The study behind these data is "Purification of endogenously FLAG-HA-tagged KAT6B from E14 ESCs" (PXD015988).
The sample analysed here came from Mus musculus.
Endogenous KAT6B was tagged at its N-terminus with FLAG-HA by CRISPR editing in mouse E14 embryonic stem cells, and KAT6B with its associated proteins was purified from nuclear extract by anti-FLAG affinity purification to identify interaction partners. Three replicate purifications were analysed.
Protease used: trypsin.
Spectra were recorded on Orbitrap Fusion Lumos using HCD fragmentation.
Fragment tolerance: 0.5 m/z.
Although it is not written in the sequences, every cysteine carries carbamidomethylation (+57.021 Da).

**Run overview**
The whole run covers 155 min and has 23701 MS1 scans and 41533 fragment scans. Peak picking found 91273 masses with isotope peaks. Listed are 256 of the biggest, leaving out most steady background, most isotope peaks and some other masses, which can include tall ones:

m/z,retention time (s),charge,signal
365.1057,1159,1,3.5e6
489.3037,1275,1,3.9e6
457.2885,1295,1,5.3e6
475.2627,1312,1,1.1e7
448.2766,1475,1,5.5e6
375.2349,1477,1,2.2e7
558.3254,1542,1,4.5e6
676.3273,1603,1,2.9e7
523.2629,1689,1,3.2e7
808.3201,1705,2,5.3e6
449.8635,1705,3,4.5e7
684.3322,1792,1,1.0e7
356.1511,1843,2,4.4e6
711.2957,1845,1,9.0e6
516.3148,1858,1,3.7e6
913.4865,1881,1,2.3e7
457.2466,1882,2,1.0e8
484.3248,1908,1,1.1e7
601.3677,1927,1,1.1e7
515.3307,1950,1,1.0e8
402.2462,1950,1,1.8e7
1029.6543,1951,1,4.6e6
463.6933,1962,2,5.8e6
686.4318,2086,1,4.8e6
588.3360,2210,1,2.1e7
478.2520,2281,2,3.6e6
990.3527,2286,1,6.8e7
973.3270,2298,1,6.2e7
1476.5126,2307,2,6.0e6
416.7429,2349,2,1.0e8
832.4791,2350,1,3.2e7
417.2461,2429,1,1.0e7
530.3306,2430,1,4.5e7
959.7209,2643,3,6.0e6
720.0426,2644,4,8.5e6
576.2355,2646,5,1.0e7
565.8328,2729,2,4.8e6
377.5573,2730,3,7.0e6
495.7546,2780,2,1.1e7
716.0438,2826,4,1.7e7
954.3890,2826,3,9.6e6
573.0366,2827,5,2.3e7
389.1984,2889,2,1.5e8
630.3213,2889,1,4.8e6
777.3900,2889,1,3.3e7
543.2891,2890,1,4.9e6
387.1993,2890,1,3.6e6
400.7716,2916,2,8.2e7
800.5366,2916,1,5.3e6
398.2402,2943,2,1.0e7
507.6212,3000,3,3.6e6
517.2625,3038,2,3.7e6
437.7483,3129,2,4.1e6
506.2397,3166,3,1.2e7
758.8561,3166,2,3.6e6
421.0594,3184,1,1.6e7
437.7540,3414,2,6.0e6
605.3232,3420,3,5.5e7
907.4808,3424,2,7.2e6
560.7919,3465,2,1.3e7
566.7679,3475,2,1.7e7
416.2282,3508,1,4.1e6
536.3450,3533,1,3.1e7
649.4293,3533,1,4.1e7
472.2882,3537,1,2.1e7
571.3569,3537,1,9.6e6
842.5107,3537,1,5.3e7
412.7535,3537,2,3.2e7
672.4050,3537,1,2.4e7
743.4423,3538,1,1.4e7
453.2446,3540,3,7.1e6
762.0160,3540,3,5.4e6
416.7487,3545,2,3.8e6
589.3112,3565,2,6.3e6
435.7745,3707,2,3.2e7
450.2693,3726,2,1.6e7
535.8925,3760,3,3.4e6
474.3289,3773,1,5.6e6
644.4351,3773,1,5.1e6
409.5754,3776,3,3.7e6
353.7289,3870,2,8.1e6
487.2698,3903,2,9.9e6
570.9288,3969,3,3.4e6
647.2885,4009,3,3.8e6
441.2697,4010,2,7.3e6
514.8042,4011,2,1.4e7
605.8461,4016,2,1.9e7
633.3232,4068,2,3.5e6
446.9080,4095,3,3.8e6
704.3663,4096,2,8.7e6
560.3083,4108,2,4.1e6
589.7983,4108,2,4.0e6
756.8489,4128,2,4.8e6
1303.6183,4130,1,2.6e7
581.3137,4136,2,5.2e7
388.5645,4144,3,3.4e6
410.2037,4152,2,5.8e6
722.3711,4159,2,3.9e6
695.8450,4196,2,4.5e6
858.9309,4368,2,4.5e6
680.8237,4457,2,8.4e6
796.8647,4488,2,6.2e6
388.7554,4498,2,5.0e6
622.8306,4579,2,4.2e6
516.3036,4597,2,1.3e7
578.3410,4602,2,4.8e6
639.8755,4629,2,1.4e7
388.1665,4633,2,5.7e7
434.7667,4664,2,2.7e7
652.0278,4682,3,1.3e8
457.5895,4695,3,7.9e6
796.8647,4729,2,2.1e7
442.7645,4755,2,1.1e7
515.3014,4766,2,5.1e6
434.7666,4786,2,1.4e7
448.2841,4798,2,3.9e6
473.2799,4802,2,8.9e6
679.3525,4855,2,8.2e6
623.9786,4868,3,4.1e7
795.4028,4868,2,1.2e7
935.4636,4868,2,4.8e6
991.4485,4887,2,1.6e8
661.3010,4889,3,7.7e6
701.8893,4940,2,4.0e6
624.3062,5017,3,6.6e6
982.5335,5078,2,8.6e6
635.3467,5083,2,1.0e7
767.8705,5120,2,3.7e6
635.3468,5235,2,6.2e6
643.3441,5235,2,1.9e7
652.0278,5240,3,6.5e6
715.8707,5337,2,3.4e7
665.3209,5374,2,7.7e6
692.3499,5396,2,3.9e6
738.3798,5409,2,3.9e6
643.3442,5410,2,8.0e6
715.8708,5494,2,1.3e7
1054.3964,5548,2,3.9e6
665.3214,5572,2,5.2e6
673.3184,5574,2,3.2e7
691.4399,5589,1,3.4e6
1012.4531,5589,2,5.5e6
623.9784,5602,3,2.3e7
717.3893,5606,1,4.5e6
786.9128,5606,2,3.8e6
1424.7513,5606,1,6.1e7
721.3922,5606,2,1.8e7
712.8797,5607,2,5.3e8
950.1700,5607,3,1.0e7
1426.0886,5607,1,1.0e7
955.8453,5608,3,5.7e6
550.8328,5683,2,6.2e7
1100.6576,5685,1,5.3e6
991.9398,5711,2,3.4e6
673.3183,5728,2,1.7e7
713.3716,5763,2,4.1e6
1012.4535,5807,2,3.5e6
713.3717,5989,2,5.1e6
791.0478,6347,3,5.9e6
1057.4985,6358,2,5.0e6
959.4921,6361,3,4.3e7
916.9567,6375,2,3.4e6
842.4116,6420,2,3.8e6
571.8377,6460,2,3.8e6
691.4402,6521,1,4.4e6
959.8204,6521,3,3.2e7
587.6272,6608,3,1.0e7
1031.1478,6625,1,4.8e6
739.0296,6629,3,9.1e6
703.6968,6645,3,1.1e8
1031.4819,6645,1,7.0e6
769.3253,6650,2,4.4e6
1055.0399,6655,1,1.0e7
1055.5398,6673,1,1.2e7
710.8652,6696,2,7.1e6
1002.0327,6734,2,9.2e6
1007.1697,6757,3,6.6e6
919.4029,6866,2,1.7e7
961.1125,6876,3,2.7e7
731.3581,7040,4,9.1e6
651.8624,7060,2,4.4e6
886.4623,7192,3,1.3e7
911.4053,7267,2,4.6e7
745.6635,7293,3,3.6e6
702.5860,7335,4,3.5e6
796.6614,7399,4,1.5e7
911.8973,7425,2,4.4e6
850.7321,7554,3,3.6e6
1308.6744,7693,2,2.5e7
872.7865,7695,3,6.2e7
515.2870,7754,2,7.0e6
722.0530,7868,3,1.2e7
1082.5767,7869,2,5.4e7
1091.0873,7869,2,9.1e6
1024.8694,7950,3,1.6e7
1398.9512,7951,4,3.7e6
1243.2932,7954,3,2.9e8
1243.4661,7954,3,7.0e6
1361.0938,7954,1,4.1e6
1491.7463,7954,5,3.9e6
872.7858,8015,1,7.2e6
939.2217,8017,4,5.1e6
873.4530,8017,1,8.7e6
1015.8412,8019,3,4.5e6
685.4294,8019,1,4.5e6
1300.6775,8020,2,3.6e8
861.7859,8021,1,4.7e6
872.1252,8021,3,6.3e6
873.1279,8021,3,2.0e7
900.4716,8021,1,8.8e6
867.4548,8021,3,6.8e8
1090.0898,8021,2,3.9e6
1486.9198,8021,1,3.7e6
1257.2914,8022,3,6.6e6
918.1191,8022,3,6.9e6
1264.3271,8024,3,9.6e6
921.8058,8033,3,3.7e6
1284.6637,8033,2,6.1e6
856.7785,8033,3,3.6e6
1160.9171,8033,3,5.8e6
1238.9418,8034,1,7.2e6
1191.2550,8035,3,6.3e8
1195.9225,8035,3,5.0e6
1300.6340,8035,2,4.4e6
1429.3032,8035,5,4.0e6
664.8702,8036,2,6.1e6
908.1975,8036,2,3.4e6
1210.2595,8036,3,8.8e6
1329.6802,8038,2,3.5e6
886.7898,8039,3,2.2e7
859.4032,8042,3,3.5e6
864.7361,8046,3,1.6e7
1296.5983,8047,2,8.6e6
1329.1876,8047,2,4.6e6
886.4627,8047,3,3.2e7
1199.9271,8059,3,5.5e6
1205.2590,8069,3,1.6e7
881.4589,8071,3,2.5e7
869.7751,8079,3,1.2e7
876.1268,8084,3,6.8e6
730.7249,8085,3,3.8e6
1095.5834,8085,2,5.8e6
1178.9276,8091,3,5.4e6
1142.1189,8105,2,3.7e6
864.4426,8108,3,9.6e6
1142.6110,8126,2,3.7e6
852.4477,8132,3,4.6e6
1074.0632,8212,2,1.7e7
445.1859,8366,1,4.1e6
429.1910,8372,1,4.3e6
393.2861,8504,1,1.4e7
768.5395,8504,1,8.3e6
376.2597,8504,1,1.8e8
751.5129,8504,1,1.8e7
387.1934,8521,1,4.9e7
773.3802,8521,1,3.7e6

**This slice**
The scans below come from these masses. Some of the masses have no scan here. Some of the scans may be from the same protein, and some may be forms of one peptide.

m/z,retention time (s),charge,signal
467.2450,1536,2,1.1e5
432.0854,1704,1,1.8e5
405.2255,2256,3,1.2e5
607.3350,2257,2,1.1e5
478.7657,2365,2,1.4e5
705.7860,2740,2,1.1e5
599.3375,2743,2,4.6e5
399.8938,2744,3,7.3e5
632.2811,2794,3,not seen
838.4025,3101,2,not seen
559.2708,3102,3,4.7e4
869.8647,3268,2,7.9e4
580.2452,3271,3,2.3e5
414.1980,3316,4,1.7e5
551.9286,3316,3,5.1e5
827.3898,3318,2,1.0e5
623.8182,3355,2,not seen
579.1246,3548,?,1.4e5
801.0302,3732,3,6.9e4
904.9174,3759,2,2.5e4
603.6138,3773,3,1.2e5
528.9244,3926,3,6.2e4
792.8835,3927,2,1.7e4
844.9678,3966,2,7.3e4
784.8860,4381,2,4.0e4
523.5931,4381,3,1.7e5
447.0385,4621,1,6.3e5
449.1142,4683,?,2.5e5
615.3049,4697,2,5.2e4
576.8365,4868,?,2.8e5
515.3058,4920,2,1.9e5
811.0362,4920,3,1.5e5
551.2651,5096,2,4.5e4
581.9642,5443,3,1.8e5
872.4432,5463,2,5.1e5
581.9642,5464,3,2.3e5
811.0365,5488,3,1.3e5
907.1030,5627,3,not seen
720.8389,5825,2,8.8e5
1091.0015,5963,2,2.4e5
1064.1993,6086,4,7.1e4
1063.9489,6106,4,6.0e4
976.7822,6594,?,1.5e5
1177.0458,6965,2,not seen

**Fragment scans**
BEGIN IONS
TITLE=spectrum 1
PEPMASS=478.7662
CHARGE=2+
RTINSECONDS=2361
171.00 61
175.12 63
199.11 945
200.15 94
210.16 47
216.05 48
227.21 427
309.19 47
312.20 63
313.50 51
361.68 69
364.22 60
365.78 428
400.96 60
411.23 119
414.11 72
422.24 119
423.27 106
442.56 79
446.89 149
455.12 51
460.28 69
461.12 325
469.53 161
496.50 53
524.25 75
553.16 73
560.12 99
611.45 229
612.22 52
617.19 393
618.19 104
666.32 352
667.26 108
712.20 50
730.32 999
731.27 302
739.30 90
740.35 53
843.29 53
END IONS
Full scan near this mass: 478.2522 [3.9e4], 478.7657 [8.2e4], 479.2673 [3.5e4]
Fragment ions: 560.12 [y4+] | 617.19 [y5+ +G] | 309.19 [y5++] | 730.32 [y6+ +L] | 365.78 [y6++] | 843.29 [y7+ +I] | 422.24 [y7++] | 227.21 [b2+ +LI] | 712.20 [y6-H2O+] | 199.11 [a2+] | 312.20 [a3+] | 469.53 [precursor-H2O++] | 618.19 [y5+ isotope] | 731.27 [y6+ isotope]
Peptide: LILGHM[Oxidation]EK
Estimated confidence: 0.99
Protein: Histone acetyltransferase KAT6B (Kat6b, Q8BRB7)

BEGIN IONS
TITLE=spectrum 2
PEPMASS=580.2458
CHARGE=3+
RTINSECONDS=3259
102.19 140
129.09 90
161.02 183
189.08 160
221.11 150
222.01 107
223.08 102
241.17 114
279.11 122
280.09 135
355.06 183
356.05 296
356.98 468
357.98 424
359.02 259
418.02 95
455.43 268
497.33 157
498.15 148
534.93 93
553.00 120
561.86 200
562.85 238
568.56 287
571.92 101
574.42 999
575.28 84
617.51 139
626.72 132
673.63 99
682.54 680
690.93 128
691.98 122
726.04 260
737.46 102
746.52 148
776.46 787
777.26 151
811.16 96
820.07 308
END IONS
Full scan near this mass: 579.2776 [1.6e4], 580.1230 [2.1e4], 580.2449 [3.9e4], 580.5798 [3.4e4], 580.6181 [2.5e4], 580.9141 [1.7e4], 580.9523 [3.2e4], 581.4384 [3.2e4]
Fragment ions: 497.33 [y8++] | 561.86 [y9++ +E] | 626.72 [y10++ +E] | 690.93 [y11++ +E] | 617.51 [b5+] | 746.52 [b6+ +E] | 574.42 [precursor-H2O+++]
Peptide: QTEEEEGEDNHFFK
Estimated confidence: 0.90
Protein: Histone acetyltransferase KAT6B (Kat6b, Q8BRB7)

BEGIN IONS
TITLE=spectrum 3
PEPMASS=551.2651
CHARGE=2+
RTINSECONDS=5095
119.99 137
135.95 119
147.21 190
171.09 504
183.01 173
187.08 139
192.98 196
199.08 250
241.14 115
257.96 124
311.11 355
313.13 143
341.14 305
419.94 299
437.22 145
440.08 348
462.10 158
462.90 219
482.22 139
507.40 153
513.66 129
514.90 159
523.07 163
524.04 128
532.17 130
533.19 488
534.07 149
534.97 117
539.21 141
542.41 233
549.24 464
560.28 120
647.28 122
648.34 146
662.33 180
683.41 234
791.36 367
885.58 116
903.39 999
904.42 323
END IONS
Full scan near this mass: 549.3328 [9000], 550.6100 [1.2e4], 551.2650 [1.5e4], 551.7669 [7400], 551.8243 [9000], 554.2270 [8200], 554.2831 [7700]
Fragment ions: 147.21 [y1+ +K] | 462.10 [y3+ +WE] | 549.24 [y4+ +S] | 662.33 [y5+ +L] | 791.36 [y6+ +E] | 183.01 [b2+ +[Gln->pyro-Glu]-QA] | 311.11 [b3+ +Q] | 440.08 [b4+ +E] | 532.17 [y4-NH3+] | 542.41 [precursor-H2O++]
Peptide: [Gln->pyro-Glu]-QAQELSWEK
Estimated confidence: 0.99
Protein: Histone acetyltransferase KAT6B (Kat6b, Q8BRB7)

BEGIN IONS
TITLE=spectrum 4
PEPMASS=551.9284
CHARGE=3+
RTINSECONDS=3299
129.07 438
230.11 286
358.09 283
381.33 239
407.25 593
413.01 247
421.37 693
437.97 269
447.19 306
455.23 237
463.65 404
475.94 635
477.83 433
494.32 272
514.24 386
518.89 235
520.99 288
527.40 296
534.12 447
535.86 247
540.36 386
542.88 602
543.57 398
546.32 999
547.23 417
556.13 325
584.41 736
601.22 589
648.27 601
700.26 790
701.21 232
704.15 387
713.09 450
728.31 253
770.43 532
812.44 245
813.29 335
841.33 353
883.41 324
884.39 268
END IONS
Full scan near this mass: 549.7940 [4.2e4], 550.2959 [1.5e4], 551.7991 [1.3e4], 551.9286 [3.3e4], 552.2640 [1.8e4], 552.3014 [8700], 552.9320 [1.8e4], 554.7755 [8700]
Fragment ions: 601.22 [y5+] | 700.26 [y6+ +V] | 813.29 [y7+ +L] | 407.25 [y7++] | 475.94 [y8++ +H] | 584.41 [y10++ +GC] | 648.27 [y11++ +K] | 713.09 [y12++ +E] | 770.43 [y13++ +D] | 230.11 [b2+ +ND] | 704.15 [b6+] | 841.33 [b7+ +H] | 421.37 [b7++] | 477.83 [b8++ +L] | 527.40 [b9++ +V] | 556.13 [y9++ or b10++] | 701.21 [y6+ isotope]
Peptide: NDEKGCHLVGYFSK
Estimated confidence: 0.99
Protein: Histone acetyltransferase KAT6B (Kat6b, Q8BRB7)

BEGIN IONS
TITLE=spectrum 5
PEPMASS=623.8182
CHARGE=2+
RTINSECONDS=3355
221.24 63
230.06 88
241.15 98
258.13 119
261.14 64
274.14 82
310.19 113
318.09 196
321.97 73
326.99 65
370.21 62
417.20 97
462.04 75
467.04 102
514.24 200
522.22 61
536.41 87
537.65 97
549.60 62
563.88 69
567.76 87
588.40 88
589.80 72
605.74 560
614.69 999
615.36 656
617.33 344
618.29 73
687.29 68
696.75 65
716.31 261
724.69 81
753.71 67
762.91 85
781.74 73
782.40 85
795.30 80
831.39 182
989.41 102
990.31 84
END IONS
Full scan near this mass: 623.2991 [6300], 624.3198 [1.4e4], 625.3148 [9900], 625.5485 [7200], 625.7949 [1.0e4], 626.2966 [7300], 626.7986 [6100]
Fragment ions: 261.14 [y2+ +NK] | 318.09 [y3+ +G] | 417.20 [y4+ +V] | 617.33 [y6+ +SL] | 716.31 [y7+ +V] | 831.39 [y8+ +D] | 989.41 [y10+ +SA] | 258.13 [b2+ +QE] | 241.15 [b2-NH3+] | 326.99 [b3-H2O+] | 514.24 [b5-NH3+] | 230.06 [a2+] | 614.69 [precursor-H2O++] | 618.29 [y6+ isotope]
Peptide: QESADVSLVGNK
Estimated confidence: 0.99
Protein: Histone acetyltransferase KAT6B (Kat6b, Q8BRB7)

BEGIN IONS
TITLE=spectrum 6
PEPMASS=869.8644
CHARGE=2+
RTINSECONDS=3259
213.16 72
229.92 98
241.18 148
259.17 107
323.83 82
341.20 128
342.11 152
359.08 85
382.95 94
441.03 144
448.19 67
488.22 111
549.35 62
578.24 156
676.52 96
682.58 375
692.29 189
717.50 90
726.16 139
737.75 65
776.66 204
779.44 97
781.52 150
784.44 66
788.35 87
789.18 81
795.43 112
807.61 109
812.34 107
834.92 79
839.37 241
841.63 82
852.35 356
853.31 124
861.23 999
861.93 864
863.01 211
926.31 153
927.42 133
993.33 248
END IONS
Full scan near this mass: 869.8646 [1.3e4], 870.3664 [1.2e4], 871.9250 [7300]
Fragment ions: 441.03 [y3+ +FFK] | 578.24 [y4+ +H] | 692.29 [y5+ +N] | 993.33 [y8+ +GED] | 229.92 [b2+ +QT] | 359.08 [b3+ +E] | 488.22 [b4+ +E] | 213.16 [b2-NH3+] | 341.20 [b3-H2O+] | 342.11 [b3-NH3+] | 861.23 [precursor-H2O++]
Peptide: QTEEEEGEDNHFFK
Estimated confidence: 0.99
Protein: Histone acetyltransferase KAT6B (Kat6b, Q8BRB7)

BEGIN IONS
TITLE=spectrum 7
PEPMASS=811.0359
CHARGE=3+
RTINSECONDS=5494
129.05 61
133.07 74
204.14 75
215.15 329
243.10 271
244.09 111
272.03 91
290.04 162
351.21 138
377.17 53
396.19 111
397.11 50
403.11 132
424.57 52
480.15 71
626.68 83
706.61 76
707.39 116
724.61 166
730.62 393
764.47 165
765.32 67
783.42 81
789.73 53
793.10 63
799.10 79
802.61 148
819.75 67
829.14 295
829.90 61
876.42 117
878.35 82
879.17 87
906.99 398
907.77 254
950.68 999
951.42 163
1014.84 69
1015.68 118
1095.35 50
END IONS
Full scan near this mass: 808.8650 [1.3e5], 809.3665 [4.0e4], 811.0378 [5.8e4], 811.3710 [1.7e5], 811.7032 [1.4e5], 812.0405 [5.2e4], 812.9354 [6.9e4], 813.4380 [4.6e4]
Fragment ions: 204.14 [y2+ +GK] | 351.21 [y3+ +F] | 480.15 [y4+ +E] | 876.42 [y8+] | 626.68 [y11++ +GRY] | 764.47 [y13++ +DC] | 829.14 [y14++ +E] | 878.35 [y15++ +V] | 906.99 [y16++ +G] | 950.68 [y17++ +S] | 1014.84 [y18++ +E] | 1095.35 [y19++ +C] | 730.62 [y19+++] | 243.10 [b2+ +IE] | 403.11 [b3+ +C] | 129.05 [y1-H2O+] | 819.75 [y14-H2O++] | 215.15 [a2+]
Peptide: IECESGVEDCGRYPSVIEFGK
Estimated confidence: 0.99
Protein: Histone acetyltransferase KAT6B (Kat6b, Q8BRB7)

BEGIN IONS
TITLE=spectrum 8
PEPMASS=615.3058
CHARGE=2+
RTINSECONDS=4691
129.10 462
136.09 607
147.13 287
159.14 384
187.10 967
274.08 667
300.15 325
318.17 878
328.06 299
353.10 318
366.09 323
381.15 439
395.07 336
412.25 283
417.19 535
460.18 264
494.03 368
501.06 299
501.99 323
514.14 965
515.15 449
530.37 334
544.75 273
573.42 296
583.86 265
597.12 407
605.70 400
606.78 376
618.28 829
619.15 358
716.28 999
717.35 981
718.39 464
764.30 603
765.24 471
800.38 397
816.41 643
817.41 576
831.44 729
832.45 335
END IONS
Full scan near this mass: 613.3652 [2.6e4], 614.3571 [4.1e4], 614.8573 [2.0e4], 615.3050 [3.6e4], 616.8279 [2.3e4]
Against scan 5, this peptide measures about 17.02 Da lighter. Recurring here: scan 5's y3+, y4+, y7+ and y8+.
Fragment ions: 147.13 [y1+ +K] | 318.17 [y3+ +GN] | 417.19 [y4+ +V] | 530.37 [y5+ +L] | 716.28 [y7+ +VS] | 831.44 [y8+ +D] | 328.06 [b3+ +[Gln->pyro-Glu]-QES] | 514.14 [b5+ +AD] | 129.10 [y1-H2O+] | 381.15 [b4-H2O+] | 300.15 [a3+ or y3-H2O+] | 515.15 [b5+ isotope] | 832.45 [y8+ isotope]
Peptide: [Gln->pyro-Glu]-QESADVSLVGNK
Estimated confidence: 0.99
Protein: Histone acetyltransferase KAT6B (Kat6b, Q8BRB7)

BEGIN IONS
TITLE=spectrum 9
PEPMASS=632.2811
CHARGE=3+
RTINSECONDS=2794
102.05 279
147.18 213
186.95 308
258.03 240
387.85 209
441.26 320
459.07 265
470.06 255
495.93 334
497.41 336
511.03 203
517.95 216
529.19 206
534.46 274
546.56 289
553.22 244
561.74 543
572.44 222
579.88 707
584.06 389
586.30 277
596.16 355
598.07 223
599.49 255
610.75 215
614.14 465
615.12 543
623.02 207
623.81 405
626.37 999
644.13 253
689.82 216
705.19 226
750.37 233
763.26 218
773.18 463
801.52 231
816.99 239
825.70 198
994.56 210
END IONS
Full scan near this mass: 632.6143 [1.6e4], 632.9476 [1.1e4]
Against scan 2, the neutral mass is about 156.11 Da heavier. Shared peaks include that scan's y8++ and y9++. Moved by the same mass: scan 2's b5+ to 773.18 (b6+ here).
Fragment ions: 147.18 [y1+ +K] | 441.26 [y3+ +FF] | 497.41 [y8++] | 561.74 [y9++ +E] | 258.03 [b4++] | 644.13 [b5+ +E] | 773.18 [b6+ +E] | 801.52 [b13++] | 534.46 [b13+++]
Peptide: RQTEEEEGEDNHFFK
Estimated confidence: 0.60
Other contenders: anything else (confidence 0.40)
Protein: Histone acetyltransferase KAT6B (Kat6b, Q8BRB7), if the peptide is right

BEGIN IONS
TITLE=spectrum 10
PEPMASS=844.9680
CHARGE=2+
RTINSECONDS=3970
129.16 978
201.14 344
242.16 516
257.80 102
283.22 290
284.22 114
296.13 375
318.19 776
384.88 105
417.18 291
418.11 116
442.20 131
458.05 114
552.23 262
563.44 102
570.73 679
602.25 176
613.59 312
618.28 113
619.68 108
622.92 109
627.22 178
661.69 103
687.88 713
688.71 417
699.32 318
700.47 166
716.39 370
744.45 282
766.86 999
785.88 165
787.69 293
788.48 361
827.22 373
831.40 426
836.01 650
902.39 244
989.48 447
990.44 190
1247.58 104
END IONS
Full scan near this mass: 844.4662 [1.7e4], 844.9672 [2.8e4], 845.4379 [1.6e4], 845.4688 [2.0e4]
Fragment ions: 318.19 [y3+ +GNK] | 417.18 [y4+ +V] | 716.39 [y7+ +VSL] | 831.40 [y8+ +D] | 902.39 [y9+ +A] | 989.48 [y10+ +S] | 687.88 [y13++ +KQE] | 744.45 [y14++ +I] | 201.14 [b2+ +IS] | 442.20 [b4+ +IK] | 699.32 [b6+ +QE] | 129.16 [y1-H2O+] | 296.13 [b3-H2O+] | 552.23 [b5-H2O+] | 418.11 [y4+ isotope] | 700.47 [b6+ isotope] | 990.44 [y10+ isotope]
Peptide: ISIKQESADVSLVGNK at M+1
Estimated confidence: 0.99
Protein: Histone acetyltransferase KAT6B (Kat6b, Q8BRB7)

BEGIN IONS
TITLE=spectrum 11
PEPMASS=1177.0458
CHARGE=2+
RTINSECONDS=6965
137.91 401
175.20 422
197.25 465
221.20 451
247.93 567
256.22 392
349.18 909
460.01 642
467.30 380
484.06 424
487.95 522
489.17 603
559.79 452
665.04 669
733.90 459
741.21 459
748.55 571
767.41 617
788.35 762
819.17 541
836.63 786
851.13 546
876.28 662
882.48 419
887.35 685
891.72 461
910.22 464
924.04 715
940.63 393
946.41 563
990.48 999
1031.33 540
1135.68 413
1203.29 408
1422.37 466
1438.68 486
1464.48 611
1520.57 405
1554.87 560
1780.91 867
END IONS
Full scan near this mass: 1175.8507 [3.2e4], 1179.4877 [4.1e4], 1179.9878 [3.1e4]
Fragment ions: 175.20 [y1+ +R] | 349.18 [y3+ +SS] | 767.41 [y12++] | 1780.91 [y14+ +SC] | 990.48 [y16++ +QA] | 946.41 [b15++]
Peptide: LMEQASCWEKEEQEILSSR
Estimated confidence: 0.90
Protein: Histone acetyltransferase KAT6B (Kat6b, Q8BRB7)

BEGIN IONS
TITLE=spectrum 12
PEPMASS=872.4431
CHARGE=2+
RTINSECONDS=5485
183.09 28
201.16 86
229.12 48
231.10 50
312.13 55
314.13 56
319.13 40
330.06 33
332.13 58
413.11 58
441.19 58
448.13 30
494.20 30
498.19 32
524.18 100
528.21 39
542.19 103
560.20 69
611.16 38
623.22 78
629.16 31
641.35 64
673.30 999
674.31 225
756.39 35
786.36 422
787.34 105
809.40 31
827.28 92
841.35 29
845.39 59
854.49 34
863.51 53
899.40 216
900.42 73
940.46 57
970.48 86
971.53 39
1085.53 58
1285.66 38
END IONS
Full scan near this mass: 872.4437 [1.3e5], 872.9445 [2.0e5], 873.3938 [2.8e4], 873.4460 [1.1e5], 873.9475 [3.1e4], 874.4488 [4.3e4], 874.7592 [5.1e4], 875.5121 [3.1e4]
Fragment ions: 319.13 [y3+ +GSR] | 448.13 [y4+ +E] | 673.30 [y6+ +PQ] | 786.36 [y7+ +L] | 899.40 [y8+ +L] | 970.48 [y9+ +A] | 1085.53 [y10+ +D] | 1285.66 [y12+ +TV] | 229.12 [b2+ +EV] | 330.06 [b3+ +T] | 560.20 [b5+ +ET] | 845.39 [b8+ +VDA] | 312.13 [b3-H2O+] | 441.19 [b4-H2O+] | 542.19 [b5-H2O+] | 641.35 [b6-H2O+] | 756.39 [b7-H2O+] | 827.28 [b8-H2O+] | 940.46 [b9-H2O+] | 201.16 [a2+] | 863.51 [precursor-H2O++] | 674.31 [y6+ isotope] | 787.34 [y7+ isotope] | 900.42 [y8+ isotope] | 971.53 [y9+ isotope]
Peptide: EVTETVDALLPQEGSR
Estimated confidence: 0.99
Protein: Histone acetyltransferase KAT6B (Kat6b, Q8BRB7)

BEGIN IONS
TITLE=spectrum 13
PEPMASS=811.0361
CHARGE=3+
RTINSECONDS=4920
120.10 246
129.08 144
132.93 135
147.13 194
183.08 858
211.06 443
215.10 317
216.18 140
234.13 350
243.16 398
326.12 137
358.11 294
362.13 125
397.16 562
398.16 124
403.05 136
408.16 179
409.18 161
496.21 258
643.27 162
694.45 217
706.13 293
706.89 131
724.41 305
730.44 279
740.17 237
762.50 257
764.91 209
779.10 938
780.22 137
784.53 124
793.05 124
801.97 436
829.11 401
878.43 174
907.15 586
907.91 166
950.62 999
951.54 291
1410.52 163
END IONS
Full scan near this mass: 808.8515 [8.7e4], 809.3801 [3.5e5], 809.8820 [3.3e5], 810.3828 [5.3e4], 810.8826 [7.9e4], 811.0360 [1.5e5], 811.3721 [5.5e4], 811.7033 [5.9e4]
Same precursor as scan 7, but 10 min earlier. Recurring here: scan 7's b2+, b3+, y14++, y15++, y16++, y17++ and y19+++.
Fragment ions: 147.13 [y1+ +K] | 829.11 [y14++] | 878.43 [y15++ +V] | 907.15 [y16++ +G] | 950.62 [y17++ +S] | 730.44 [y19+++ +CE] | 243.16 [b2+ +IE] | 403.05 [b3+ +C] | 129.08 [y1-H2O+] | 762.50 [y7-NH3+] | 215.10 [a2+] | 120.10 [imm(F)]
Peptide: IECESGVEDCGRYPSVIEFGK
Estimated confidence: 0.90
Protein: Histone acetyltransferase KAT6B (Kat6b, Q8BRB7)

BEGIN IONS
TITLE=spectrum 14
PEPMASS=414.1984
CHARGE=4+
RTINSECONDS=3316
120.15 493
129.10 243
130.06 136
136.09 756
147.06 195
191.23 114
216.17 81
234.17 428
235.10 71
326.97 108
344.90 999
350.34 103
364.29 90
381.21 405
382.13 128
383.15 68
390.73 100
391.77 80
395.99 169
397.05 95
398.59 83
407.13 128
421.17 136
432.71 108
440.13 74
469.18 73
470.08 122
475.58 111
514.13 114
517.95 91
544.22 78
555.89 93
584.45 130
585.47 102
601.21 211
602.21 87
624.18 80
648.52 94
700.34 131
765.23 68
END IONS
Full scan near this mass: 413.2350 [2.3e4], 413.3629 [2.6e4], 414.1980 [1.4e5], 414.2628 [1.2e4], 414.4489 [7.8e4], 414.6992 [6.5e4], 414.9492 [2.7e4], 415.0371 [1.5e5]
Same neutral mass as scan 4, in a different charge state and at about the same time. Shared peaks include scan 4's b7++, y5+, y6+, y7++, y10++ and y11++.
Fragment ions: 147.06 [y1+ +K] | 234.17 [y2+ +S] | 381.21 [y3+ +F] | 191.23 [y3++] | 601.21 [y5+ +GY] | 700.34 [y6+ +V] | 407.13 [y7++ +L] | 584.45 [y10++ +GCH] | 648.52 [y11++ +K] | 432.71 [y11+++] | 514.13 [y13+++ +DE] | 421.17 [b7++] | 129.10 [y1-H2O+] | 475.58 [y12+++ or y8++] | 555.89 [y9++ or b10++] | 120.15 [imm(F)] | 136.09 [imm(Y)] | 382.13 [y3+ isotope] | 602.21 [y5+ isotope]
Peptide: NDEKGCHLVGYFSK
Estimated confidence: 0.99
Protein: Histone acetyltransferase KAT6B (Kat6b, Q8BRB7)

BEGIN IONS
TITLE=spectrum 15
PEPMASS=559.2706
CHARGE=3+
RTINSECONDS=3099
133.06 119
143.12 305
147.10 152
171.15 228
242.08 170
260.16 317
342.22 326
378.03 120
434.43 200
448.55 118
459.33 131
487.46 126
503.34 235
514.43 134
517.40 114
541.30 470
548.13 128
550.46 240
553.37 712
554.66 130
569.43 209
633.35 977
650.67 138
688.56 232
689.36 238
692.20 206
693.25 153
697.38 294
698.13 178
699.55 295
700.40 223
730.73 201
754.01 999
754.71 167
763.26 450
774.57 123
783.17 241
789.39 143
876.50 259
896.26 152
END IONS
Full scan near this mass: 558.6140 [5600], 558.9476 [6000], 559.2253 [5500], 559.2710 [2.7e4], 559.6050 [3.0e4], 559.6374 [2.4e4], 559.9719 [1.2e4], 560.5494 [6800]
Fragment ions: 147.10 [y1+ +K] | 260.16 [y2+ +I] | 692.20 [y6+] | 763.26 [y7+ +A] | 876.50 [y8+ +L] | 650.67 [y12++] | 434.43 [y12+++] | 730.73 [y13++ +C] | 774.57 [y14++ +S] | 242.08 [y2-H2O+] | 553.37 [precursor-H2O+++]
Peptide: QSCTSHVLATDTDIK
Estimated confidence: 0.99
Protein: Histone acetyltransferase KAT6B (Kat6b, Q8BRB7)

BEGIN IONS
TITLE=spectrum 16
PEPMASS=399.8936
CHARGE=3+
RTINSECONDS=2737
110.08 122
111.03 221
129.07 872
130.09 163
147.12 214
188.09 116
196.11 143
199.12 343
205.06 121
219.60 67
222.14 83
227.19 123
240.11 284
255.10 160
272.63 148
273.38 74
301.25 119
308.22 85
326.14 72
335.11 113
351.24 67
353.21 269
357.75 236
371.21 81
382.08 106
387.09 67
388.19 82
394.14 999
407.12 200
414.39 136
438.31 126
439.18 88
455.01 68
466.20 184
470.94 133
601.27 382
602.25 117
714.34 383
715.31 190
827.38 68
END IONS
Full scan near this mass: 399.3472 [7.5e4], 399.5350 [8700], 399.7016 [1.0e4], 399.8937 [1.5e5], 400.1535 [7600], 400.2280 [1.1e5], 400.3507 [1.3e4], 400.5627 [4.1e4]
Fragment ions: 147.12 [y1+ +K] | 407.12 [y3+ +ME] | 272.63 [y4++ +H] | 601.27 [y5+ +G] | 301.25 [y5++] | 714.34 [y6+ +L] | 357.75 [y6++] | 827.38 [y7+ +I] | 414.39 [y7++] | 470.94 [y8++ +L] | 371.21 [b3+ +EKL] | 129.07 [y1-H2O+] | 240.11 [b2-H2O+] | 353.21 [b3-H2O+] | 466.20 [b4-H2O+] | 387.09 [b7-H2O++] | 394.14 [precursor-H2O+++] | 110.08 [imm(H)] | 602.25 [y5+ isotope] | 715.31 [y6+ isotope]
Peptide: EKLILGHMEK
Estimated confidence: 0.99
Protein: Histone acetyltransferase KAT6B (Kat6b, Q8BRB7)

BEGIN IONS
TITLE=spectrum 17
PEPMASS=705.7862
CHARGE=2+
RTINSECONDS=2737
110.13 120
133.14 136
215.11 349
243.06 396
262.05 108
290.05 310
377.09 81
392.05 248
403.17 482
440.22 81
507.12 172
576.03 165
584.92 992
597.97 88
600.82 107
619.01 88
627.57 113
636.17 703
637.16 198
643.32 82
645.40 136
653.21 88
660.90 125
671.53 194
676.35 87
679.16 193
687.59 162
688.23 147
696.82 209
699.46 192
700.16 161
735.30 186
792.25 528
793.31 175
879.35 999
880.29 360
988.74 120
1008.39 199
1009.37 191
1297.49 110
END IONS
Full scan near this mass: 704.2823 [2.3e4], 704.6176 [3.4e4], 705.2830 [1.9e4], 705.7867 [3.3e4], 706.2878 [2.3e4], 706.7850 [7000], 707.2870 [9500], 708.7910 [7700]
Relative to scan 7, this peptide measures about 1020.53 Da lighter. Shared peaks include scan 7's b2+ and b3+. Shifted by that mass, divided by the ion's charge: scan 7's y17++ to 440.22 (y8++ here), y19++ to 584.92 (y10++ here).
Fragment ions: 392.05 [y3+ +CGR] | 507.12 [y4+ +D] | 636.17 [y5+ +E] | 735.30 [y6+ +V] | 792.25 [y7+ +G] | 879.35 [y8+ +S] | 440.22 [y8++] | 1008.39 [y9+ +E] | 584.92 [y10++ +C] | 1297.49 [y11+ +E] | 243.06 [b2+ +IE] | 403.17 [b3+ +C] | 676.35 [b6+ +ESG] | 215.11 [a2+] | 696.82 [precursor-H2O++] | 637.16 [y5+ isotope] | 793.31 [y7+ isotope] | 880.29 [y8+ isotope]
Peptide: IECESGVEDCGR
Estimated confidence: 0.99
Protein: Histone acetyltransferase KAT6B (Kat6b, Q8BRB7)

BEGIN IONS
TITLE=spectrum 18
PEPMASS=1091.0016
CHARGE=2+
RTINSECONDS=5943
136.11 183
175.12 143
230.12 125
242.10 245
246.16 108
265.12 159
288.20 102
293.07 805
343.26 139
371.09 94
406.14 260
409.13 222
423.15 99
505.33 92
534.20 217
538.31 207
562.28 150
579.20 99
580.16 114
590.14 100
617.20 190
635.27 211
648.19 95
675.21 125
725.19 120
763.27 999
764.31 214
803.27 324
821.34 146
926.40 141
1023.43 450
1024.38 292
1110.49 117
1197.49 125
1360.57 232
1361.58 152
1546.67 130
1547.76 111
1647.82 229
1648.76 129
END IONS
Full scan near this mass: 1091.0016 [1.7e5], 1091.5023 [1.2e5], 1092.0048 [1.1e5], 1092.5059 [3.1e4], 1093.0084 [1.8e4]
Fragment ions: 175.12 [y1+ +R] | 246.16 [y2+ +A] | 409.13 [y3+ +Y] | 538.31 [y4+ +E] | 763.27 [y6+ +PQ] | 926.40 [y7+ +Y] | 1023.43 [y8+ +P] | 1110.49 [y9+ +S] | 1197.49 [y10+ +S] | 1360.57 [y11+ +Y] | 1546.67 [y12+ +W] | 1647.82 [y13+ +T] | 293.07 [b2+ +YE] | 406.14 [b3+ +I] | 534.20 [b4+ +Q] | 635.27 [b5+ +T] | 821.34 [b6+ +W] | 648.19 [y5-H2O+] | 617.20 [b5-H2O+] | 803.27 [b6-H2O+] | 265.12 [a2+] | 764.31 [y6+ isotope] | 1024.38 [y8+ isotope] | 1361.58 [y11+ isotope] | 1547.76 [y12+ isotope] | 1648.76 [y13+ isotope]
Peptide: YEIQTWYSSPYPQEYAR
Estimated confidence: 0.99
Protein: Histone acetyltransferase KAT6B (Kat6b, Q8BRB7)

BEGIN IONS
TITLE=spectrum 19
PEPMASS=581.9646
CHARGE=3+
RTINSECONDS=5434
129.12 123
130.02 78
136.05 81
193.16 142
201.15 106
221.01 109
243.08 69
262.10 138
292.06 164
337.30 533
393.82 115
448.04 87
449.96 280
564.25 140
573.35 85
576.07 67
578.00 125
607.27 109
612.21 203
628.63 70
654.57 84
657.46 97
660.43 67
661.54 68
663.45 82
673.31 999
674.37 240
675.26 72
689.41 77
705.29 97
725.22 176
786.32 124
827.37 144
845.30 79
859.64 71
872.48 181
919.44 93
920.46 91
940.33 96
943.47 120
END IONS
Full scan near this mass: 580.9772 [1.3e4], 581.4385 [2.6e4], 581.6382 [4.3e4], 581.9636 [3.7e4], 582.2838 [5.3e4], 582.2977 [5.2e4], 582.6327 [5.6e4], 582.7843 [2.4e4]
The same neutral mass as scan 12, in a different charge state. Recurring here: that scan's b8+, y4+, y6+ and y7+.
Fragment ions: 262.10 [y2+ +SR] | 448.04 [y4+ +EG] | 673.31 [y6+ +PQ] | 337.30 [y6++] | 786.32 [y7+ +L] | 393.82 [y7++] | 845.30 [b8+] | 827.37 [b8-H2O+] | 940.33 [b9-H2O+] | 201.15 [a2+] | 674.37 [y6+ isotope]
Peptide: EVTETVDALLPQEGSR
Estimated confidence: 0.90
Protein: Histone acetyltransferase KAT6B (Kat6b, Q8BRB7)

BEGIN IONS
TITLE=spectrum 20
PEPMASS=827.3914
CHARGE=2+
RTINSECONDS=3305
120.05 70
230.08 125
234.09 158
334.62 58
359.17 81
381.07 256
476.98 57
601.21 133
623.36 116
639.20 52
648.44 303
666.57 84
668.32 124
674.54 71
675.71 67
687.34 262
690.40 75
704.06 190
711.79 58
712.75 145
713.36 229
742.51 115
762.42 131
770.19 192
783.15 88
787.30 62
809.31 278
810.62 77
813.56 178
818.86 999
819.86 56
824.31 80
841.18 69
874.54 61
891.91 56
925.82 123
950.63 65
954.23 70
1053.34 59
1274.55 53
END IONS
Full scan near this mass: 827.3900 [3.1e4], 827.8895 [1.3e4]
The same neutral mass as scan 14, in a different charge state and at about the same time. The peaks in common include that scan's y2+, y3+, y5+ and y11++.
Fragment ions: 234.09 [y2+ +SK] | 381.07 [y3+ +F] | 601.21 [y5+ +GY] | 813.56 [y7+ +LV] | 950.63 [y8+ +H] | 648.44 [y11++ +KGC] | 712.75 [y12++ +E] | 770.19 [y13++ +D] | 230.08 [b2+ +ND] | 359.17 [b3+ +E] | 841.18 [b7+] | 954.23 [b8+ +L] | 1053.34 [b9+ +V] | 639.20 [y11-H2O++] | 687.34 [b6-NH3+] | 824.31 [b7-NH3+] | 704.06 [b6+ or y12-H2O++] | 120.05 [imm(F)]
Peptide: NDEKGCHLVGYFSK
Estimated confidence: 0.99
Protein: Histone acetyltransferase KAT6B (Kat6b, Q8BRB7)

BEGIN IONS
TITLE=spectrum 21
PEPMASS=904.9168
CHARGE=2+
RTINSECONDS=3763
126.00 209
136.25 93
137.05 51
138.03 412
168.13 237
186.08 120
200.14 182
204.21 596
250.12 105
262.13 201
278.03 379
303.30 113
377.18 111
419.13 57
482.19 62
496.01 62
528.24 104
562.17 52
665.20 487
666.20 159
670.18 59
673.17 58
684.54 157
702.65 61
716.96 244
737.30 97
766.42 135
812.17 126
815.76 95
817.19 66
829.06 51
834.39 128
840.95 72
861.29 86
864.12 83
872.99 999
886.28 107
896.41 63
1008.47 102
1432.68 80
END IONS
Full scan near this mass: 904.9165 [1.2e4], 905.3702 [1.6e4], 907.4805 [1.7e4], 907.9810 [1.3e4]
Fragment ions: 303.30 [y2+ +QR] | 665.20 [y5+ +PQH] | 812.17 [y6+ +M[Oxidation]] | 673.17 [y10++] | 1432.68 [y11+ +S] | 716.96 [y11++] | 766.42 [y12++ +V] | 278.03 [b2+ +YN] | 377.18 [b3+ +V] | 737.30 [b6+ +SCI] | 250.12 [a2+] | 666.20 [y5+ isotope]
Peptide: YNVSCIM[Oxidation]IM[Oxidation]PQHQR
Estimated confidence: 0.99
Protein: Histone acetyltransferase KAT6B (Kat6b, Q8BRB7)

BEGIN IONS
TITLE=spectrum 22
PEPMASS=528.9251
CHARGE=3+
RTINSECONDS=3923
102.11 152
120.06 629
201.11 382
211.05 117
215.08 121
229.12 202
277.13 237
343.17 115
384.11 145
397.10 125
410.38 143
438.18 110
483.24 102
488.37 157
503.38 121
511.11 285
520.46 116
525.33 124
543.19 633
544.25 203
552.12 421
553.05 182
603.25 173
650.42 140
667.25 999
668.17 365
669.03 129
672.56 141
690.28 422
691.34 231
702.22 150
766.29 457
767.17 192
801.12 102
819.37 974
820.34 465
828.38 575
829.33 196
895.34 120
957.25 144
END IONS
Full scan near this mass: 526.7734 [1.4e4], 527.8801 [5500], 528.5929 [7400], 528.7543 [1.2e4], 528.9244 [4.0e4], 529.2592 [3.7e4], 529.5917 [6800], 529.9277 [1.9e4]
Fragment ions: 552.12 [y5+] | 667.25 [y6+ +D] | 766.29 [y7+ +V] | 384.11 [y7++] | 895.34 [y8+ +E] | 543.19 [b5+] | 690.28 [b6+ +F] | 819.37 [b7+ +E] | 410.38 [b7++] | 603.25 [b11++] | 525.33 [b5-H2O+] | 120.06 [imm(F)] | 544.25 [b5+ isotope] | 553.05 [y5+ isotope] | 668.17 [y6+ isotope] | 691.34 [b6+ isotope] | 767.17 [y7+ isotope] | 820.34 [b7+ isotope]
Peptide: KDLSVFEVDGNM[Oxidation]SK
Estimated confidence: 0.90
Protein: Histone acetyltransferase KAT6B (Kat6b, Q8BRB7)

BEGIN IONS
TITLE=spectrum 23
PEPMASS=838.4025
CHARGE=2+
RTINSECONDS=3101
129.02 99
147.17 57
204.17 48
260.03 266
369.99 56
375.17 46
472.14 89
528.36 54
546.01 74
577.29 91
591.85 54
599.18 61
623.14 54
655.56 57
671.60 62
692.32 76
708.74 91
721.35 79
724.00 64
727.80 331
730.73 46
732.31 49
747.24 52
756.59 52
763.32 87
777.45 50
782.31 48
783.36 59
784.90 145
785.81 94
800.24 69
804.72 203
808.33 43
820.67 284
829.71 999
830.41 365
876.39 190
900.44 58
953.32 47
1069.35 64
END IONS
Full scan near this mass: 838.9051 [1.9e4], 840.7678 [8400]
The same neutral mass as scan 15, in a different charge state and at about the same time. Recurring here: scan 15's y1+, y2+, y6+, y7+, y8+ and y13++.
Fragment ions: 147.17 [y1+ +K] | 260.03 [y2+ +I] | 375.17 [y3+ +D] | 692.32 [y6+ +TDT] | 763.32 [y7+ +A] | 876.39 [y8+ +L] | 730.73 [y13++] | 800.24 [b7+] | 708.74 [b13++] | 129.02 [y1-H2O+] | 546.01 [b5-H2O+] | 782.31 [b7-H2O+] | 783.36 [b7-NH3+] | 829.71 [precursor-H2O++]
Peptide: QSCTSHVLATDTDIK
Estimated confidence: 0.99
Protein: Histone acetyltransferase KAT6B (Kat6b, Q8BRB7)

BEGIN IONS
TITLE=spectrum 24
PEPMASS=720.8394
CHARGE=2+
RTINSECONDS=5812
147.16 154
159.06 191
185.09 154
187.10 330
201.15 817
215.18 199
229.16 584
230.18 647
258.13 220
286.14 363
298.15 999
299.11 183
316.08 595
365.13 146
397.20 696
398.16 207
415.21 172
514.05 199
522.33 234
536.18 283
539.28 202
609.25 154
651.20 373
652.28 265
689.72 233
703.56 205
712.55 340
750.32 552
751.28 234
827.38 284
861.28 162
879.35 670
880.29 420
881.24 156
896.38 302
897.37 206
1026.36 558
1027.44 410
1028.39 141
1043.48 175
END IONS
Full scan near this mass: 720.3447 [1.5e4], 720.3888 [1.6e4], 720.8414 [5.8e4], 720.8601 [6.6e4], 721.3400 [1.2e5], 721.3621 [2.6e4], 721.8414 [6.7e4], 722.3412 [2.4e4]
Fragment ions: 147.16 [y1+ +K] | 365.13 [y3+ +MS] | 536.18 [y5+ +GN] | 651.20 [y6+ +D] | 750.32 [y7+ +V] | 879.35 [y8+ +E] | 1026.36 [y9+ +F] | 229.16 [b2+ +DL] | 316.08 [b3+ +S] | 415.21 [b4+ +V] | 861.28 [y8-H2O+] | 298.15 [b3-H2O+] | 397.20 [b4-H2O+] | 201.15 [a2+] | 398.16 [b4-H2O+ isotope] | 751.28 [y7+ isotope] | 880.29 [y8+ isotope] | 1027.44 [y9+ isotope]
Peptide: DLSVFEVDGNMSK
Estimated confidence: 0.99
Protein: Histone acetyltransferase KAT6B (Kat6b, Q8BRB7)

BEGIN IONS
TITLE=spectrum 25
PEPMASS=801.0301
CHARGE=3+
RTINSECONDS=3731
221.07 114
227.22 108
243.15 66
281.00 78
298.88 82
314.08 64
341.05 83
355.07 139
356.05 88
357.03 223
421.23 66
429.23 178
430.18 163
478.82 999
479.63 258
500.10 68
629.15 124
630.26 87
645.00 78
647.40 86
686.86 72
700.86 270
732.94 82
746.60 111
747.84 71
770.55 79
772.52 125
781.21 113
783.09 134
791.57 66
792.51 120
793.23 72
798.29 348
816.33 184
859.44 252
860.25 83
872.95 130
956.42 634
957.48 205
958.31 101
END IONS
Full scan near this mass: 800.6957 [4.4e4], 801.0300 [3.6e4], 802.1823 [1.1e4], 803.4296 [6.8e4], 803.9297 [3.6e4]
Fragment ions: 859.44 [y7+] | 956.42 [y8+ +P] | 478.82 [y8++] | 793.23 [y14++] | 243.15 [b2+ +EL] | 314.08 [b3+ +A] | 816.33 [b9+] | 798.29 [b9-H2O+] | 860.25 [y7+ isotope] | 957.48 [y8+ isotope]
Peptide: ELAGDTGTAPESDAEPPEEQTQK at M+1
Estimated confidence: 0.90
Protein: Histone acetyltransferase KAT6B (Kat6b, Q8BRB7)

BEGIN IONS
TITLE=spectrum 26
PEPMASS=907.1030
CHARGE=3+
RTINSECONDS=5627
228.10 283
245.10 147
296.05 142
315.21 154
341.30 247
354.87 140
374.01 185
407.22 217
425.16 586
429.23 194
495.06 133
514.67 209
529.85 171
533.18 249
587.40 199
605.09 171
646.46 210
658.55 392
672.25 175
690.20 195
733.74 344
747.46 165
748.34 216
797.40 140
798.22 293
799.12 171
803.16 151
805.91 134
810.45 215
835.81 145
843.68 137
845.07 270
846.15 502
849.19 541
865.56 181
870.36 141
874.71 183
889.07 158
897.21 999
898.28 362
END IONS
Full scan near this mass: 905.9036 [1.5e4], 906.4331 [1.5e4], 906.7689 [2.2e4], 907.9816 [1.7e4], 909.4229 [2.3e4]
Fragment ions: 533.18 [y4+] | 646.46 [y5+ +I] | 747.46 [y6+ +T] | 846.15 [y7+ +V] | 658.55 [y11++] | 845.07 [y14++ +PM[Oxidation]E] | 228.10 [b2+ +LN] | 341.30 [b3+ +L] | 805.91 [b14-H2O++]
Peptide: LNLYTPPETPM[Oxidation]EPEDQVTIEEQK at M+2
Estimated confidence: 0.90
Protein: Histone acetyltransferase KAT6B (Kat6b, Q8BRB7)

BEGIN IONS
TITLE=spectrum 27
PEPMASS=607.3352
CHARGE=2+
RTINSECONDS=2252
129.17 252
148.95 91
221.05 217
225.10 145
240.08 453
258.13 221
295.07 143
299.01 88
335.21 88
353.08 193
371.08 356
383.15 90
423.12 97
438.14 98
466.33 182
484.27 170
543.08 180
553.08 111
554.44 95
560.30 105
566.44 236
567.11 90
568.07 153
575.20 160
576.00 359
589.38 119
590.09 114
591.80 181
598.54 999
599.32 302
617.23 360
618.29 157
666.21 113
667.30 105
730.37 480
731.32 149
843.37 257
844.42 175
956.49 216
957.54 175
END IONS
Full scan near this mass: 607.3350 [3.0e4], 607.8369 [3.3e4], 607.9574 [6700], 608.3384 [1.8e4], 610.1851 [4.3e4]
Relative to scan 16, this peptide measures about 16.00 Da heavier. The peaks in common include that scan's b3+. Moved by the same mass: scan 16's y3+ to 423.12, y5+ to 617.23, y6+ to 730.37, y7+ to 843.37.
Fragment ions: 423.12 [y3+ +M[Oxidation]EK] | 560.30 [y4+ +H] | 617.23 [y5+ +G] | 730.37 [y6+ +L] | 843.37 [y7+ +I] | 956.49 [y8+ +L] | 258.13 [b2+ +EK] | 371.08 [b3+ +L] | 484.27 [b4+ +I] | 129.17 [y1-H2O+] | 240.08 [b2-H2O+] | 466.33 [b4-H2O+] | 598.54 [precursor-H2O++] | 618.29 [y5+ isotope] | 731.32 [y6+ isotope] | 844.42 [y7+ isotope]
Peptide: EKLILGHM[Oxidation]EK
Estimated confidence: 0.99
Protein: Histone acetyltransferase KAT6B (Kat6b, Q8BRB7)

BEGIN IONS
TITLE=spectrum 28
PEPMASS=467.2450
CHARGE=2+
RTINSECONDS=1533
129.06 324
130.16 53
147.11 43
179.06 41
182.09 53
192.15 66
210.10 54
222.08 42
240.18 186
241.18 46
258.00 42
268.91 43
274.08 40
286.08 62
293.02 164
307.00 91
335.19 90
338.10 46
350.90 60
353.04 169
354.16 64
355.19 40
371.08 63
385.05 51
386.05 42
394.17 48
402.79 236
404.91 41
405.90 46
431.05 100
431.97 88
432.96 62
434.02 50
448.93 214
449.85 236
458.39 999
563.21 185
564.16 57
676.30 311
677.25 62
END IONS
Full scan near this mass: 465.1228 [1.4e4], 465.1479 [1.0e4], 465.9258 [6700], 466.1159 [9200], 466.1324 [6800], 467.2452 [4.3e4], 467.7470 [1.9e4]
Fragment ions: 147.11 [y1+ +K] | 563.21 [y4+ +CQQ] | 676.30 [y5+ +L] | 402.79 [y6++ +K] | 371.08 [b3+ +EKL] | 129.06 [y1-H2O+] | 240.18 [b2-H2O+] | 353.04 [b3-H2O+] | 458.39 [precursor-H2O++] | 564.16 [y4+ isotope] | 677.25 [y5+ isotope]
Peptide: EKLCQQK
Estimated confidence: 0.95
Protein: Histone acetyltransferase KAT6B (Kat6b, Q8BRB7)

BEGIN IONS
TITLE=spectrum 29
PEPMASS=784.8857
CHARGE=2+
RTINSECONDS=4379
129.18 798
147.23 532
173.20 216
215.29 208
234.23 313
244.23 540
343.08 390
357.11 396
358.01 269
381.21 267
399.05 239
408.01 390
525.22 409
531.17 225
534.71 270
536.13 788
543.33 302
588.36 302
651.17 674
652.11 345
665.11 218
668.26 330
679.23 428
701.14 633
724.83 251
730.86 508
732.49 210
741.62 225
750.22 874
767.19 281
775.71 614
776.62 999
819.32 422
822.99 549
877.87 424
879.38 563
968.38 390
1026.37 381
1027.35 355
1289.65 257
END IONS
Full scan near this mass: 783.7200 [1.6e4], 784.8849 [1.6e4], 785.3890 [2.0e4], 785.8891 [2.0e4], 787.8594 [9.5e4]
Relative to scan 22, this peptide measures about 16.00 Da lighter. Recurring here: scan 22's b5+ and b7+. Moved by the same mass: that scan's y5+ to 536.13, y6+ to 651.17, y7+ to 750.22, y8+ to 879.38.
Fragment ions: 234.23 [y2+ +SK] | 536.13 [y5+ +GNM] | 651.17 [y6+ +D] | 750.22 [y7+ +V] | 879.38 [y8+ +E] | 1026.37 [y9+ +F] | 357.11 [b3+ +KDL] | 543.33 [b5+ +SV] | 819.32 [b7+ +FE] | 668.26 [b12++] | 525.22 [b5-H2O+] | 775.71 [precursor-H2O++] | 776.62 [precursor-NH3++] | 652.11 [y6+ isotope]
Peptide: KDLSVFEVDGNMSK
Estimated confidence: 0.99
Protein: Histone acetyltransferase KAT6B (Kat6b, Q8BRB7)

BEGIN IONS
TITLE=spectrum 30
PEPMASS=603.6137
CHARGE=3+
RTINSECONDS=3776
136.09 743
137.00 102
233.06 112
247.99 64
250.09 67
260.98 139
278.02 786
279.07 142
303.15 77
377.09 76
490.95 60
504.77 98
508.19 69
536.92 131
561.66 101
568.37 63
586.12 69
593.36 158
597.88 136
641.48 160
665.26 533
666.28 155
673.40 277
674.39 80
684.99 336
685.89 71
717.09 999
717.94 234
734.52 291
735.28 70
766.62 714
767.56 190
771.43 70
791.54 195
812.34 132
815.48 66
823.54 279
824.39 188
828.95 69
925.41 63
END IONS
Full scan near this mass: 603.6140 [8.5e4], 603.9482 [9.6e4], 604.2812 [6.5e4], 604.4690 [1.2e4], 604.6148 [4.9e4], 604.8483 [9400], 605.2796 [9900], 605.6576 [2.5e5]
Same neutral mass as scan 21, in a different charge state and at about the same time. The peaks in common include that scan's b2+, b3+, y2+, y5+, y6+, y10++, y11++ and y12++.
Fragment ions: 303.15 [y2+ +QR] | 568.37 [y4+ +QH] | 665.26 [y5+ +P] | 812.34 [y6+ +M[Oxidation]] | 925.41 [y7+ +I] | 536.92 [y8++ +M[Oxidation]] | 593.36 [y9++ +I] | 673.40 [y10++ +C] | 717.09 [y11++ +S] | 766.62 [y12++ +V] | 823.54 [y13++ +N] | 278.02 [b2+ +YN] | 377.09 [b3+ +V] | 684.99 [b11++] | 260.98 [b2-NH3+] | 250.09 [a2+] | 597.88 [precursor-H2O+++] | 136.09 [imm(Y)] | 666.28 [y5+ isotope]
Peptide: YNVSCIM[Oxidation]IM[Oxidation]PQHQR
Estimated confidence: 0.99
Protein: Histone acetyltransferase KAT6B (Kat6b, Q8BRB7)

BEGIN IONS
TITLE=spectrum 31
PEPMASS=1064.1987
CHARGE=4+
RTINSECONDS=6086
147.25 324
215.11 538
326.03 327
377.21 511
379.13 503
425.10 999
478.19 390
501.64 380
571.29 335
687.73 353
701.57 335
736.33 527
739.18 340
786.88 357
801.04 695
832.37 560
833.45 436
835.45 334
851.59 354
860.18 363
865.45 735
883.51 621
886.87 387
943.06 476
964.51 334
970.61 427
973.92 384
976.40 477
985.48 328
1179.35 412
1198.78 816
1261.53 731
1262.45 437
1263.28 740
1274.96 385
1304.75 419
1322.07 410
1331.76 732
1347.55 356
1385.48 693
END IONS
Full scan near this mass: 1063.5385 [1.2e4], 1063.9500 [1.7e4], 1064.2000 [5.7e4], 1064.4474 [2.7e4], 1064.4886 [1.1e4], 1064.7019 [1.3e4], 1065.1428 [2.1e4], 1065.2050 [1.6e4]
Fragment ions: 147.25 [y1+ +K] | 377.21 [y3+ +TE] | 478.19 [y4+ +T] | 835.45 [y7+ +EEV] | 964.51 [y8+ +E] | 1385.48 [y35+++] | 215.11 [b2+ +VD] | 970.61 [b8+] | 736.33 [b13++] | 801.04 [b14++ +E] | 865.45 [b15++ +E]
Peptide: VDEEDLIRGEEEGEEEGEEEGEREEQEEEEEVTTEK at M+1
Estimated confidence: 0.90
Protein: Histone acetyltransferase KAT6B (Kat6b, Q8BRB7)

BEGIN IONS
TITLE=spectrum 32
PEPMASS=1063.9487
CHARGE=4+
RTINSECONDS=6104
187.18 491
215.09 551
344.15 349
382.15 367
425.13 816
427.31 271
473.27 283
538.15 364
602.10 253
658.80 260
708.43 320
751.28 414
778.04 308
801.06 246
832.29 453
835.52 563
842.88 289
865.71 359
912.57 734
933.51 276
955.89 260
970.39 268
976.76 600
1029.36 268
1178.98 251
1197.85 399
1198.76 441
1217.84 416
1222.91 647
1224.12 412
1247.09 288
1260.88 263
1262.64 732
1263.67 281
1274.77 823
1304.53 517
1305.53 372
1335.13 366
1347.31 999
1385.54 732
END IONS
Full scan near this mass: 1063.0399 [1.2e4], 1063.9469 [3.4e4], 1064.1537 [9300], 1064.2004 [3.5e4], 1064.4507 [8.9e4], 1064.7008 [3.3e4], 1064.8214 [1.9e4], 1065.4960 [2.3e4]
Fragment ions: 835.52 [y7+] | 1197.85 [y20++] | 1262.64 [y21++ +E] | 1260.88 [y32+++] | 1347.31 [y34+++ +EE] | 1385.54 [y35+++ +D] | 215.09 [b2+ +VD] | 344.15 [b3+ +E] | 473.27 [b4+ +E] | 970.39 [b8+] | 801.06 [b14++] | 865.71 [b15++ +E] | 1178.98 [y30-H2O+++] | 187.18 [a2+] | 1222.91 [y31+++ or y10+]
Peptide: VDEEDLIRGEEEGEEEGEEEGEREEQEEEEEVTTEK
Estimated confidence: 0.90
Protein: Histone acetyltransferase KAT6B (Kat6b, Q8BRB7)

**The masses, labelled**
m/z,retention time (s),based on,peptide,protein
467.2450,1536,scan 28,EKLCQQK,Kat6b
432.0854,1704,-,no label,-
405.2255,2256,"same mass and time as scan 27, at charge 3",EKLILGHM[Oxidation]EK,Kat6b
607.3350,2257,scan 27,EKLILGHM[Oxidation]EK,Kat6b
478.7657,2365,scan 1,LILGHM[Oxidation]EK,Kat6b
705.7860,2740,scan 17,IECESGVEDCGR,Kat6b
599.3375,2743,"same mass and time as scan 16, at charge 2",EKLILGHMEK,Kat6b
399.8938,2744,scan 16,EKLILGHMEK,Kat6b
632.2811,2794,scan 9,RQTEEEEGEDNHFFK (uncertain),"Kat6b, if the peptide is right"
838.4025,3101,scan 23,QSCTSHVLATDTDIK,Kat6b
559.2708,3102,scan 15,QSCTSHVLATDTDIK,Kat6b
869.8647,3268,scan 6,QTEEEEGEDNHFFK,Kat6b
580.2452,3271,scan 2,QTEEEEGEDNHFFK,Kat6b
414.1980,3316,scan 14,NDEKGCHLVGYFSK,Kat6b
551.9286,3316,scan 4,NDEKGCHLVGYFSK,Kat6b
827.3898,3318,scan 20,NDEKGCHLVGYFSK,Kat6b
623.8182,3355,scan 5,QESADVSLVGNK,Kat6b
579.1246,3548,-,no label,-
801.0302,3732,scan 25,ELAGDTGTAPESDAEPPEEQTQK at M+1,Kat6b
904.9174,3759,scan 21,YNVSCIM[Oxidation]IM[Oxidation]PQHQR,Kat6b
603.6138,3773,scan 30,YNVSCIM[Oxidation]IM[Oxidation]PQHQR,Kat6b
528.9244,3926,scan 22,KDLSVFEVDGNM[Oxidation]SK,Kat6b
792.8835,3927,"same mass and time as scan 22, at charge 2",KDLSVFEVDGNM[Oxidation]SK,Kat6b
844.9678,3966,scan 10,ISIKQESADVSLVGNK at M+1,Kat6b
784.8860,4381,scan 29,KDLSVFEVDGNMSK,Kat6b
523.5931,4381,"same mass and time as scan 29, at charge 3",KDLSVFEVDGNMSK,Kat6b
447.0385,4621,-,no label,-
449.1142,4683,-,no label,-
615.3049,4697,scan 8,[Gln->pyro-Glu]-QESADVSLVGNK,Kat6b
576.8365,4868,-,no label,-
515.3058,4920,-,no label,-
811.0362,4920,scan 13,IECESGVEDCGRYPSVIEFGK,Kat6b
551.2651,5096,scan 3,[Gln->pyro-Glu]-QAQELSWEK,Kat6b
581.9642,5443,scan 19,EVTETVDALLPQEGSR,Kat6b
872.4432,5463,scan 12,EVTETVDALLPQEGSR,Kat6b
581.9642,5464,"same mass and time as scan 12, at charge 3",EVTETVDALLPQEGSR,Kat6b
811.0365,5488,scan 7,IECESGVEDCGRYPSVIEFGK,Kat6b
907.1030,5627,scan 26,LNLYTPPETPM[Oxidation]EPEDQVTIEEQK at M+2,Kat6b
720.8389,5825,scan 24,DLSVFEVDGNMSK,Kat6b
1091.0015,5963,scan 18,YEIQTWYSSPYPQEYAR,Kat6b
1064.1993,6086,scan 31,VDEEDLIRGEEEGEEEGEEEGEREEQEEEEEVTTEK at M+1,Kat6b
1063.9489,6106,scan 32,VDEEDLIRGEEEGEEEGEEEGEREEQEEEEEVTTEK,Kat6b
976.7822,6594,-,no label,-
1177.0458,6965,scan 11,LMEQASCWEKEEQEILSSR,Kat6b

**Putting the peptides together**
- Scans 1, 2, 3, 4, 5, 6, 7, 8, 10, 11, 12, 13, 14, 15, 16, 17, 18, 19, 20, 21, 22, 23, 24, 25, 26, 27, 28, 29, 30, 31 and 32: 20 peptides of Histone acetyltransferase KAT6B (Kat6b, Q8BRB7). These scans cover residues 473-503, 516-562, 603-616, 650-684, 779-788, 829-847, 1006-1019, 1075-1097, 1112-1127, 1145-1180 and 1291-1313 of its 1872 residues. Scan 9 may belong here too.